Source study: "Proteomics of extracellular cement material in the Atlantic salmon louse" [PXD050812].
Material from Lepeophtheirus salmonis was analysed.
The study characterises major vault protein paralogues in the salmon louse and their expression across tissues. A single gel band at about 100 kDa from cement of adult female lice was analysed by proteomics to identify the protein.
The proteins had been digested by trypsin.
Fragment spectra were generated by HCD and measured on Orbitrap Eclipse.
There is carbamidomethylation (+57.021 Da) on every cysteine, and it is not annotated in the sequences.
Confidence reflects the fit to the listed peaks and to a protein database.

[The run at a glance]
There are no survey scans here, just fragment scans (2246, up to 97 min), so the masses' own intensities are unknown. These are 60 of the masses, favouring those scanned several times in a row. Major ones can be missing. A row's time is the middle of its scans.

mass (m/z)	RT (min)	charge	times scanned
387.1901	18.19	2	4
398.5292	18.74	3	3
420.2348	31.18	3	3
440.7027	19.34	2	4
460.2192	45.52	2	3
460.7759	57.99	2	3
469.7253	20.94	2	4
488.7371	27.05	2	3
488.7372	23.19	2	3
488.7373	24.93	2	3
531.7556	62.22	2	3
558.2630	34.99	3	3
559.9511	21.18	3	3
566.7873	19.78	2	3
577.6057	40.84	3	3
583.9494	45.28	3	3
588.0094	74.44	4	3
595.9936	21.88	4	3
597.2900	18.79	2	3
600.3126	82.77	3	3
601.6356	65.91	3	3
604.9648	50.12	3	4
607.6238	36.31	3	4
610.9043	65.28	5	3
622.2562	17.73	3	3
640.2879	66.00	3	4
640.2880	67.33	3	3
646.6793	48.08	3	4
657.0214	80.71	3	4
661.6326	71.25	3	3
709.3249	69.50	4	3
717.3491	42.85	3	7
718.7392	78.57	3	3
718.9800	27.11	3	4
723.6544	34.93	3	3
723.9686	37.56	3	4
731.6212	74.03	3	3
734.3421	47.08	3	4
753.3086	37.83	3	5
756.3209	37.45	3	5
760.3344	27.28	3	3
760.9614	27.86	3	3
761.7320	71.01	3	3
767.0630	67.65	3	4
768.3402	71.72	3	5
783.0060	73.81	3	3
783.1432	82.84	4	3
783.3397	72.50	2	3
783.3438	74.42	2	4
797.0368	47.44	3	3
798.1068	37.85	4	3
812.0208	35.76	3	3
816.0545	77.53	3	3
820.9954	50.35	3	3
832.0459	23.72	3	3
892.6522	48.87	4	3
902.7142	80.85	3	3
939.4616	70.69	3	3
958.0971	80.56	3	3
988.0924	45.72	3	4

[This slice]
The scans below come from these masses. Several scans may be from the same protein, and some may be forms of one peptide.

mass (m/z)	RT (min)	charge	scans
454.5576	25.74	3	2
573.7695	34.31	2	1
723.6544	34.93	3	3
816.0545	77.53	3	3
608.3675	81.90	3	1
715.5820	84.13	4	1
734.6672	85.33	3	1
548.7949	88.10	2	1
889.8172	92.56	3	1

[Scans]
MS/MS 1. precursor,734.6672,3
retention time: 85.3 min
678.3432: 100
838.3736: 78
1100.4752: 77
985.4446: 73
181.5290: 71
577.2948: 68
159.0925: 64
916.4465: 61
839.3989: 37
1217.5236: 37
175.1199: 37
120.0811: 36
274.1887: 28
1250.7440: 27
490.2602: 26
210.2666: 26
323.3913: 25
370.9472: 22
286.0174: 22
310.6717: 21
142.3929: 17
What each peak is: immonium F 120.08, immonium W 159.09, y(1) 175.12, y(2) 274.19, y(4) 490.26, y(5) 577.29, y(6) 678.34, y(7) 838.37, b(8) 916.45, y(8) 985.44, y(9) 1100.48
Ranked matches: {"DKDVLMDVWDFCTSSEVR": "99%"}
From: Aminopeptidase (Npepps, A0A0K2TW69)

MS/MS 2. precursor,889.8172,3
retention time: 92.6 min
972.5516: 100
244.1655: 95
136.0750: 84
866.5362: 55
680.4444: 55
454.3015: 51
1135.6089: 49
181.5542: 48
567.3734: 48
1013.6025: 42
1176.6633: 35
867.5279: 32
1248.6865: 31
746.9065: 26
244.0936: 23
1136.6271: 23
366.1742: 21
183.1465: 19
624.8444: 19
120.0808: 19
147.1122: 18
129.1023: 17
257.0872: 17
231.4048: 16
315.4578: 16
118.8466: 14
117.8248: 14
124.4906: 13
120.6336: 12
What each peak is: b(2)-NH3(2+) 120.08, y(1)-H2O 129.10, immonium Y 136.08, y(1) 147.11, NE internal 244.09, y(2) 244.17, y(4) 454.30, b(10)(2+) 624.84, b(6) 680.44, y(8) 866.54, b(8) 972.55, y(9) 1013.60, b(9) 1135.61, y(10) 1176.66, b(10) 1248.69
Ranked matches: {"RVTPILYEYLNEYFGIELPIPK": "90%"}
From: Uncharacterized protein (Dgri\GH17454, A0A0K2V3B5)

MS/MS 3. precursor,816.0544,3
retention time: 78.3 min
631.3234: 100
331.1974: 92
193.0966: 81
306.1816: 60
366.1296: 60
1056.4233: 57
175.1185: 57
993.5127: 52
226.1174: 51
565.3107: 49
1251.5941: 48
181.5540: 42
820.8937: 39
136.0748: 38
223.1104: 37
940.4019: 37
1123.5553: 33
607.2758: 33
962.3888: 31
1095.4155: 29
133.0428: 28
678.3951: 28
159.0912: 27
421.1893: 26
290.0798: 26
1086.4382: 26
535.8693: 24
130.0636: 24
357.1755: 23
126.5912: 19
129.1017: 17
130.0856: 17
What each peak is: immonium Y 136.07, y(1) 175.12, a(2) 223.11, DIQ internal 357.18, b(3) 366.13, y(5) 565.31, b(5) 607.28, y(6) 678.40, y(9) 993.51, y(11) 1251.59
Ranked matches: {"SYDIQLSPQYEESNNLSGFVR": "90%"}
From: Uncharacterized protein (Dgri\GH17454, A0A0K2V3B5)

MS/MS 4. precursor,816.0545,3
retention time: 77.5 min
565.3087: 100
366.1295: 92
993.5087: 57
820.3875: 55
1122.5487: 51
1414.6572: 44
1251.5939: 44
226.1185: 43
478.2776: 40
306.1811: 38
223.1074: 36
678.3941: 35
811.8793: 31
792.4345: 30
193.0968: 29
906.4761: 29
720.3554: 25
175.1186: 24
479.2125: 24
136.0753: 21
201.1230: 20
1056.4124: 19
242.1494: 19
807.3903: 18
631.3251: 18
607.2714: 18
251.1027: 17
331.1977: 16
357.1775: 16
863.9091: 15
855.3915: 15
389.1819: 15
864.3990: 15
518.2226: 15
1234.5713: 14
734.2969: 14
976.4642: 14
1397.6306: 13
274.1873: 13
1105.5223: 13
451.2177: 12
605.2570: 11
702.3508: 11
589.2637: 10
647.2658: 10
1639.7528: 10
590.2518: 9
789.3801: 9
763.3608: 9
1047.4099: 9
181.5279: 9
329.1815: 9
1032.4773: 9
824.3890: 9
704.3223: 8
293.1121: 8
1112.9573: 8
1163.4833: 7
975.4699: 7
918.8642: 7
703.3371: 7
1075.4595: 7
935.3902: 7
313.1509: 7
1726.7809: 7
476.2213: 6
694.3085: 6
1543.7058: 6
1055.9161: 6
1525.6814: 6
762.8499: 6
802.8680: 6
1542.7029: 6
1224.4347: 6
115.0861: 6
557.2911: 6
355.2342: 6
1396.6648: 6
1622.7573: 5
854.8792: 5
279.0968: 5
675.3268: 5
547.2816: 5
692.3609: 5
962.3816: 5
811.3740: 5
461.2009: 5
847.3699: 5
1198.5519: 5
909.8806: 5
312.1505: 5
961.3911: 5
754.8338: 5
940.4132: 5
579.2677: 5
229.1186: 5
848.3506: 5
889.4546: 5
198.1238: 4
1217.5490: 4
Same precursor as scan 3. Shared peaks include that scan's b(3), b(5), y(1), y(5), y(6), y(9) and y(11).
What each peak is: immonium Y 136.08, y(1) 175.12, PQ-CO internal 198.12, LS internal 201.12, a(2) 223.11, PQ internal 226.12, DI internal 229.12, IQ internal 242.15, b(2) 251.10, y(2) 274.19, YD internal 279.10, YE internal 293.11, SPQ internal 313.15, QLS internal 329.18, IQL internal 355.23, DIQ internal 357.18, b(3) 366.13, PQY internal 389.18, a(4) 451.22, b(4)-H2O 461.20, y(4) 478.28, b(4) 479.21, PQYE internal 518.22, y(5) 565.31, b(5)-H2O 589.26, b(5) 607.27, PQYEE internal 647.27, y(6) 678.39, a(6) 692.36, b(6)-H2O 702.35, b(6) 720.36, PQYEES internal 734.30, y(13)-H2O(2+) 762.85, b(7)-H2O 789.38, y(7) 792.43, b(7) 807.39, y(14)-H2O(2+) 811.37, y(14)-NH3(2+) 811.88, y(14)(2+) 820.39, y(15)-NH3(2+) 855.39, y(15)(2+) 863.91, y(8)-NH3 889.45, y(8) 906.48, y(17)-H2O(2+) 975.47, y(9) 993.51, y(10)-NH3 1105.52, y(10) 1122.55, y(11)-NH3 1234.57, y(11) 1251.59, y(12)-NH3 1397.63, y(12) 1414.66, y(13)-NH3 1525.68, y(13) 1542.70, y(13)+i 1543.71, y(14)-NH3 1622.76, y(14) 1639.75
Ranked matches: {"SYDIQLSPQYEESNNLSGFVR": "99%"}
From: Uncharacterized protein (Dgri\GH17454, A0A0K2V3B5)

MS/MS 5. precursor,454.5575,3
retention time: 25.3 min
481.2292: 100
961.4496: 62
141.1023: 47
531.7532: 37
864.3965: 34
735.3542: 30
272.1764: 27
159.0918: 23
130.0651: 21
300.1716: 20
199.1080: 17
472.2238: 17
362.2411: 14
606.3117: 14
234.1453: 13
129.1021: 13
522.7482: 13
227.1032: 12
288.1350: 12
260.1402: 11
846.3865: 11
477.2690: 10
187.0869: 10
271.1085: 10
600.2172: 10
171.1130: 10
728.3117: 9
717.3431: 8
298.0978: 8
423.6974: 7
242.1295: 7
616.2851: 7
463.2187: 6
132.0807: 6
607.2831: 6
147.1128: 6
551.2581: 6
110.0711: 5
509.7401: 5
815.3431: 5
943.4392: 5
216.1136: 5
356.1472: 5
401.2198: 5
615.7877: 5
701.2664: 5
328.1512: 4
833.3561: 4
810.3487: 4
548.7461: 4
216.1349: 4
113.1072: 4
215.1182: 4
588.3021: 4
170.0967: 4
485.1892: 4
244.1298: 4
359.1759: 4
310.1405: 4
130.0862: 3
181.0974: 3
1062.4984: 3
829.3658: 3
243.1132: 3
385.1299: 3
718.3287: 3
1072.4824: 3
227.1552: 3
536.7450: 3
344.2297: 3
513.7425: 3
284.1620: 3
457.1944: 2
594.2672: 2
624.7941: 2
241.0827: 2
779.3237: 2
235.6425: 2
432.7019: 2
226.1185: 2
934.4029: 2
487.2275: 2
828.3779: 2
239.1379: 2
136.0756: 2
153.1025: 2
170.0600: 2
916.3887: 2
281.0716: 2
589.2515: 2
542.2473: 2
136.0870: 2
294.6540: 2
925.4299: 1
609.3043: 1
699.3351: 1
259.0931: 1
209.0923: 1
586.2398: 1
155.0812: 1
What each peak is: y(1)-H2O 129.10, y(1)-NH3 130.09, y(1) 147.11, immonium W 159.09, TP-CO internal 171.11, TP-H2O internal 181.10, TP internal 199.11, PE-H2O internal 209.09, y(2)-H2O 216.13, PE internal 227.10, y(2) 234.15, y(4)(2+) 239.14, EE-H2O internal 241.08, DK internal 244.13, EE internal 259.09, WT-CO internal 260.14, a(2) 272.18, WT internal 288.14, y(5)-H2O(2+) 294.65, b(2) 300.17, TPE-H2O internal 310.14, TPE internal 328.15, y(3)-H2O 344.23, PEE internal 356.15, y(6)-H2O(2+) 359.18, y(3) 362.24, b(3) 401.22, y(7)-H2O(2+) 423.70, y(7)(2+) 432.70, TPEE internal 457.19, y(8)-H2O(2+) 472.22, y(4) 477.27, y(8)(2+) 481.23, PEEE internal 485.19, y(9)-H2O(2+) 522.75, y(9)(2+) 531.75, y(5)-H2O 588.30, PEEED internal 600.22, y(5) 606.31, b(5)-H2O 609.30, y(10)-H2O(2+) 615.79, y(10)-NH3(2+) 616.29, y(10)(2+) 624.79, y(6)-H2O 717.34, y(6)-NH3 718.33, PEEEDK internal 728.31, y(6) 735.35, y(7)-H2O 846.39, y(7) 864.40, y(8)-H2O 943.44, y(8) 961.45, y(9) 1062.50
Ranked matches: {"IWTPEEEDKSK": "99%"}
From: Uncharacterized protein (Dgri\GH17454, A0A0K2V3B5)

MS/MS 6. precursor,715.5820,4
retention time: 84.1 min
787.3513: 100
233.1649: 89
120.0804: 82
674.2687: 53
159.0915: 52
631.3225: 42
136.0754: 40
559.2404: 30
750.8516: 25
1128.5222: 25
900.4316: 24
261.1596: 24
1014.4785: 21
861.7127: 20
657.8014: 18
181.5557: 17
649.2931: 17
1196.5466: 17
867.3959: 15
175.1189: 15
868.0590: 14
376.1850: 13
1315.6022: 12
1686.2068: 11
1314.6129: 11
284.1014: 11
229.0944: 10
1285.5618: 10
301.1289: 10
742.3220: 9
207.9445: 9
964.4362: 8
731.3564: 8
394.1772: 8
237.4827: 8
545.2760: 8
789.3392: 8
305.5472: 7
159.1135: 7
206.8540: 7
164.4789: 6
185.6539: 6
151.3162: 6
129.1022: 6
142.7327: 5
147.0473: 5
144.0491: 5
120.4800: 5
What each peak is: immonium F 120.08, immonium Y 136.08, immonium W 159.09, y(1) 175.12, NN internal 229.09, a(2) 233.16, b(2) 261.16, WN internal 301.13, b(3) 376.19, y(6)(2+) 394.18, y(4) 559.24, y(10)-NH3(2+) 649.29, y(10)(2+) 657.80, y(5) 674.27, y(12)(2+) 750.85, y(6) 787.35, y(7) 900.43, y(8) 1014.48, y(9) 1128.52, b(10) 1196.55, y(10) 1314.61
Ranked matches: {"FLDAFKEEDTYSVWNNIIDSCHR": "99%"}
From: Aminopeptidase (Npepps, A0A0K2TW69)

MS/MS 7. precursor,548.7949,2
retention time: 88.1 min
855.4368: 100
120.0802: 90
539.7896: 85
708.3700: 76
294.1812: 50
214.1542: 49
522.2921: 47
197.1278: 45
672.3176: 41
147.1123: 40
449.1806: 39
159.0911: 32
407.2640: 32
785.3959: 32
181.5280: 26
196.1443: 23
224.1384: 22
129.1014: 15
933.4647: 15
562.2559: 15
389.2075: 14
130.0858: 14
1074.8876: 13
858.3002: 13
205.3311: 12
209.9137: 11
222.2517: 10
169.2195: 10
What each peak is: immonium F 120.08, y(1)-H2O 129.10, y(1)-NH3 130.09, y(1) 147.11, immonium W 159.09, a(2) 214.15, b(2)-H2O 224.14, y(2) 294.18, y(3) 407.26, FWD internal 449.18, y(4) 522.29, prec-H2O(2+) 539.79, b(5)-H2O 672.32, y(5) 708.37, b(6)-H2O 785.40, y(6) 855.44
Ranked matches: {"QLFWDLFK": "99%"}
From: Aminopeptidase (Npepps, A0A0K2TW69)

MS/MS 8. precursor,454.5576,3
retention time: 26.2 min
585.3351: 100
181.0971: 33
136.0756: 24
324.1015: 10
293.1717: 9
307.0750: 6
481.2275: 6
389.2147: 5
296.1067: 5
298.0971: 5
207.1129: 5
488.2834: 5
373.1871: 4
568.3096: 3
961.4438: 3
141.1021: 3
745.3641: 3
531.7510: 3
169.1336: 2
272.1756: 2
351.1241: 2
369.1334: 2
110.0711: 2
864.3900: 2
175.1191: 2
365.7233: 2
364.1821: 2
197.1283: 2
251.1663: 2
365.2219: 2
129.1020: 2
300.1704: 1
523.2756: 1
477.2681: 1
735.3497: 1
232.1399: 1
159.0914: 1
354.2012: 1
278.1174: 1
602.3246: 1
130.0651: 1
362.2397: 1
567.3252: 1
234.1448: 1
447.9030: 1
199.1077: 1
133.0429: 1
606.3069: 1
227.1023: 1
The same precursor as scan 5. Recurring here: scan 5's y(3), y(4), y(5), y(6), y(7), y(8), y(8)(2+) and y(9)(2+).
What each peak is: y(1)-H2O 129.10, immonium W 159.09, y(2) 234.14, a(2) 272.18, b(2) 300.17, y(3) 362.24, y(4) 477.27, y(8)(2+) 481.23, y(9)(2+) 531.75, y(5) 606.31, y(6) 735.35, y(7) 864.39, y(8) 961.44
Ranked matches: {"IWTPEEEDKSK": "90%"}
From: Uncharacterized protein (Dgri\GH17454, A0A0K2V3B5)

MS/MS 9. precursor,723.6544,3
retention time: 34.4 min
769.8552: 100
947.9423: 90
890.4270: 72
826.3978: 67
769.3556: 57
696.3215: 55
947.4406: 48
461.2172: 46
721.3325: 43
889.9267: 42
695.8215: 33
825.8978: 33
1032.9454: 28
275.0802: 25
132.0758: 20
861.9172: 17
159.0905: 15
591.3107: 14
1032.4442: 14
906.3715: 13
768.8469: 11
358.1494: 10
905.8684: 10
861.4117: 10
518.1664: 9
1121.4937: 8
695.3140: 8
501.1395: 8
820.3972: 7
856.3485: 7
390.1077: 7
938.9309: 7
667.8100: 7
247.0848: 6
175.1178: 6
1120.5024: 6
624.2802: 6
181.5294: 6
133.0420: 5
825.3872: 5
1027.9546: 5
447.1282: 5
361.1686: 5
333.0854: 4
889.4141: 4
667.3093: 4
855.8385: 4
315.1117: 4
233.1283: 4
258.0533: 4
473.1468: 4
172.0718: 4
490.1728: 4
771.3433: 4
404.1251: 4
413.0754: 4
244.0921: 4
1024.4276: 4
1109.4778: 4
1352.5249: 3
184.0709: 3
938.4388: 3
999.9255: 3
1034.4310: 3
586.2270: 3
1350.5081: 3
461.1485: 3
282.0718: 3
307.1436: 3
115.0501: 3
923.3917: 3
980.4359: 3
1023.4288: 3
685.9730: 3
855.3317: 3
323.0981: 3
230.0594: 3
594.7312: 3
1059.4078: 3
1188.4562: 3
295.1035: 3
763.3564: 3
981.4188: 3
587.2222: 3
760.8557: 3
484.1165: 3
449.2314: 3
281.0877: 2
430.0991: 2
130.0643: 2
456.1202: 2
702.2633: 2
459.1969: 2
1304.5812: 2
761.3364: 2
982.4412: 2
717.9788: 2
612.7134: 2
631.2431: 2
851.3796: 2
What each peak is: immonium C(cam) 133.04, y(1) 175.12, DGA internal 244.09, a(2) 247.08, b(2)-NH3 258.05, b(2) 275.08, CDG internal 333.09, b(3) 390.11, b(4)-NH3 430.10, b(4) 447.13, b(5)-NH3 501.14, b(5) 518.17, y(5) 591.31, b(6) 631.24, y(12)(2+) 667.31, y(12)(2+)+i 667.81, y(13)(2+) 695.82, y(13)(2+)+i 696.32, y(14)-NH3(2+) 760.86, y(14)(2+) 769.36, y(14)(2+)+i 769.86, y(15)(2+) 825.90, y(15)(2+)+i 826.40, y(16)(2+) 861.41, y(16)(2+)+i 861.92, y(17)(2+) 889.93, y(17)(2+)+i 890.43, y(18)-H2O(2+) 938.44, y(18)-NH3(2+) 938.93, y(18)(2+) 947.44, y(18)(2+)+i 947.94, y(9) 1023.43, y(9)+i 1024.43, y(10) 1120.50
Ranked matches: {"NCDGALFGGRPCTGNSTVER isolated at M+1": "90%"}
From: Female cement gland secreted 1 (LSAA_1793, A0A649ZUQ4)
Another precursor seems to contribute: NGWTGRDCNECVPYPGCK, charge 3, m/z 723.97; its peaks: b(2) 172.07, y(2) 307.14, b(3) 358.15, b(4) 459.20, y(4) 461.22, y(5) 624.28, y(6) 721.33, y(7) 820.40

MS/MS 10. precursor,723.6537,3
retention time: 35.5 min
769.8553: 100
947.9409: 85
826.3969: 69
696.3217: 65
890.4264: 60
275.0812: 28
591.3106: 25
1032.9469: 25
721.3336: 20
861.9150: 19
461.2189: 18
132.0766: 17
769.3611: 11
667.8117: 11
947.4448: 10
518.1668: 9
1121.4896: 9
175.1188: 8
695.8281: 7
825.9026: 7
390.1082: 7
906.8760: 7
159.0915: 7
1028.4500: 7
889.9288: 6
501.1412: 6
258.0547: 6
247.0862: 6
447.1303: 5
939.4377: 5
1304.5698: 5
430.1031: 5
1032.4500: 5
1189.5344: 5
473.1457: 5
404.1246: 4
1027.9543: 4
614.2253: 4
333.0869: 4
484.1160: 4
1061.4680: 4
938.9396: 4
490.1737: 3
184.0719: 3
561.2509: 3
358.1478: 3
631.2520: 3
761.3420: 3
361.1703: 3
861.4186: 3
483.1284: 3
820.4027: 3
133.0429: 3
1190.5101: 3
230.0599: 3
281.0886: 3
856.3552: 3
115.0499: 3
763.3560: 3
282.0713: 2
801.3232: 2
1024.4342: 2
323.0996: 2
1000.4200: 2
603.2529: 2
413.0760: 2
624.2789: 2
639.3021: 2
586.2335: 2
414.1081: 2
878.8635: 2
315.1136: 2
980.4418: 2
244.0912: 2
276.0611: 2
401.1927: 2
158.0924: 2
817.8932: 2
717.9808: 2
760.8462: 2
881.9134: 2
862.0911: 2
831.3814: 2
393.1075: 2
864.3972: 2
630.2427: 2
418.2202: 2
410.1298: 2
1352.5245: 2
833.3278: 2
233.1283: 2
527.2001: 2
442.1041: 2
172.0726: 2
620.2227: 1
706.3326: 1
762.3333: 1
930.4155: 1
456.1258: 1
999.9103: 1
What each peak is: immonium C(cam) 133.04, y(1)-NH3 158.09, y(1) 175.12, a(2) 247.09, b(2)-NH3 258.05, b(2) 275.08, b(3) 390.11, b(4)-NH3 430.10, b(4) 447.13, a(5) 490.17, b(5)-NH3 501.14, b(5) 518.17, y(5) 591.31, a(6) 603.25, b(6)-NH3 614.23, b(6) 631.25, y(13)(2+) 695.83, y(14)-NH3(2+) 760.85, y(14)-NH3(2+)+i 761.34, y(14)(2+) 769.36, y(15)(2+) 825.90, y(15)(2+)+i 826.40, y(16)(2+) 861.42, y(16)(2+)+i 861.92, y(17)(2+) 889.93, y(17)(2+)+i 890.43, y(18)-NH3(2+) 938.94, y(18)-NH3(2+)+i 939.44, y(18)(2+) 947.44, y(18)(2+)+i 947.94
Ranked matches: {"NCDGALFGGRPCTGNSTVER isolated at M+1": "90%"}
From: Female cement gland secreted 1 (LSAA_1793, A0A649ZUQ4)
Another precursor seems to contribute: NGWTGRDCNECVPYPGCK, charge 3, m/z 723.97; its peaks: b(2) 172.07, b(3) 358.15, y(4) 461.22, y(5) 624.28, y(6) 721.33, y(7) 820.40

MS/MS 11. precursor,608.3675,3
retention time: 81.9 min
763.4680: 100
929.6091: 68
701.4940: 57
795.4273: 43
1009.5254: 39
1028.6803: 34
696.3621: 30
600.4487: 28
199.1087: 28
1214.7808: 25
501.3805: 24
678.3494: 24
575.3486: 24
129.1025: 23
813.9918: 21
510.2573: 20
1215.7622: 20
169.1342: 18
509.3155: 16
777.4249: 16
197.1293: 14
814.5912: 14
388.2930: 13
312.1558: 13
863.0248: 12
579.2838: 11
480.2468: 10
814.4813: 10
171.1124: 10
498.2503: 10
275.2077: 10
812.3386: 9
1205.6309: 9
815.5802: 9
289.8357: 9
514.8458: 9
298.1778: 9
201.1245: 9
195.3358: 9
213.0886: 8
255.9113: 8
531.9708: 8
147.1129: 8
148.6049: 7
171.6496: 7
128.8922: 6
What each peak is: y(1)-H2O 129.10, y(1) 147.11, a(2) 169.13, PT-CO internal 171.11, b(2) 197.13, PT internal 199.11, TV internal 201.12, PD internal 213.09, y(2) 275.21, b(3) 298.18, PDV internal 312.16, y(3) 388.29, y(4) 501.38, y(14)(3+) 509.32, b(5) 510.26, y(9)(2+) 514.85, y(16)(3+) 575.35, y(5) 600.45, b(7)-H2O 678.35, b(7) 696.36, y(6) 701.49, y(14)(2+) 763.47, b(8)-H2O 777.42, b(8) 795.43, y(15)(2+) 813.99, y(7) 814.59, y(8) 929.61, b(10) 1009.53, y(9) 1028.68, b(12)-H2O 1205.63, y(11) 1214.78
Ranked matches: {"VPTPDVSVVDLTVILKK": "98%"}
From: Glyceraldehyde-3-phosphate dehydrogenase (G3P, C1BTX2)

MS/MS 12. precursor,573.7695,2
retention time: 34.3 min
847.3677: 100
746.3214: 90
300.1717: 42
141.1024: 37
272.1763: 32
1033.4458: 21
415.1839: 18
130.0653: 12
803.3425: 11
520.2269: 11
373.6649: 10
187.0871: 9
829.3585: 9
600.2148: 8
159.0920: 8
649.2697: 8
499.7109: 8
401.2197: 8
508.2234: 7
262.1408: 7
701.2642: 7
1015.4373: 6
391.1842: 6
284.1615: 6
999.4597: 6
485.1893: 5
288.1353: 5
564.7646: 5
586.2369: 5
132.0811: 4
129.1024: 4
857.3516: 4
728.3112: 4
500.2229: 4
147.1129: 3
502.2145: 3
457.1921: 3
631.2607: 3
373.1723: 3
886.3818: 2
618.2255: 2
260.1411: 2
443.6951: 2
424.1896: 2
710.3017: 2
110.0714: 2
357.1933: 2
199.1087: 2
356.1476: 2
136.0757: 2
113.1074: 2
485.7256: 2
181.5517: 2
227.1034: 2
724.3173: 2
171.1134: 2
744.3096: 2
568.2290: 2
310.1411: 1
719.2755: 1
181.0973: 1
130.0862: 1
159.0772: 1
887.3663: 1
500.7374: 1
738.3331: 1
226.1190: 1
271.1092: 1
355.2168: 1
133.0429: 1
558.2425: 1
Compared with scan 5, the neutral mass is about 215.13 Da lighter. The peaks in common include scan 5's b(2), b(3) and y(1). Moved by the same mass: scan 5's y(4) to 262.14 (y(2) here), y(5) to 391.18 (y(3) here), y(6) to 520.23 (y(4) here), y(7) to 649.27 (y(5) here), y(8) to 746.32 (y(6) here).
What each peak is: y(1)-H2O 129.10, y(1)-NH3 130.09, y(1) 147.11, immonium W 159.09, TP-CO internal 171.11, TP-H2O internal 181.10, TP internal 199.11, PE internal 227.10, WT-CO internal 260.14, y(2) 262.14, a(2) 272.18, WT internal 288.14, b(2) 300.17, PEE internal 356.15, y(3)-H2O 373.17, y(6)(2+) 373.66, y(3) 391.18, b(3) 401.22, y(7)-H2O(2+) 415.18, y(7)(2+) 424.19, TPEE internal 457.19, PEEE internal 485.19, y(4)-H2O 502.21, y(8)-H2O(2+) 508.22, y(4) 520.23, prec-H2O(2+) 564.76, PEEED internal 600.21, y(5)-H2O 631.26, y(5) 649.27, y(6)-H2O 728.31, y(6) 746.32, y(7)-H2O 829.36, y(7) 847.37, y(8)-H2O 1015.44, y(8) 1033.45
Ranked matches: {"IWTPEEEDK": "99%"}
From: Uncharacterized protein (Dgri\GH17454, A0A0K2V3B5)

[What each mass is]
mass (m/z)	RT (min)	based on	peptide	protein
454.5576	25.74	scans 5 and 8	IWTPEEEDKSK	Uncharacterized protein (A0A0K2V3B5)
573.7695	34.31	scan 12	IWTPEEEDK	Uncharacterized protein (A0A0K2V3B5)
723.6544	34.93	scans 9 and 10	NCDGALFGGRPCTGNSTVER isolated at M+1	Female cement gland secreted 1 (A0A649ZUQ4)
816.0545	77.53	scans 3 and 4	SYDIQLSPQYEESNNLSGFVR	Uncharacterized protein (A0A0K2V3B5)
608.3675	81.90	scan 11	VPTPDVSVVDLTVILKK	G3P
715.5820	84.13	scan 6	FLDAFKEEDTYSVWNNIIDSCHR	Npepps
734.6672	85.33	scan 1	DKDVLMDVWDFCTSSEVR	Npepps
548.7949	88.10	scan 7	QLFWDLFK	Npepps
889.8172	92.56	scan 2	RVTPILYEYLNEYFGIELPIPK	Uncharacterized protein (A0A0K2V3B5)

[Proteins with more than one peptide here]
- Scans 1, 6 and 7: 3 peptides of Aminopeptidase (Npepps, A0A0K2TW69). These scans cover residues 578-600, 727-744 and 763-770 of its 847 residues.
- Scans 2, 3, 4, 5, 8 and 12: 4 peptides of Uncharacterized protein (Dgri\GH17454, A0A0K2V3B5). These scans cover residues 41-61, 254-264 and 270-291 of its 446 residues.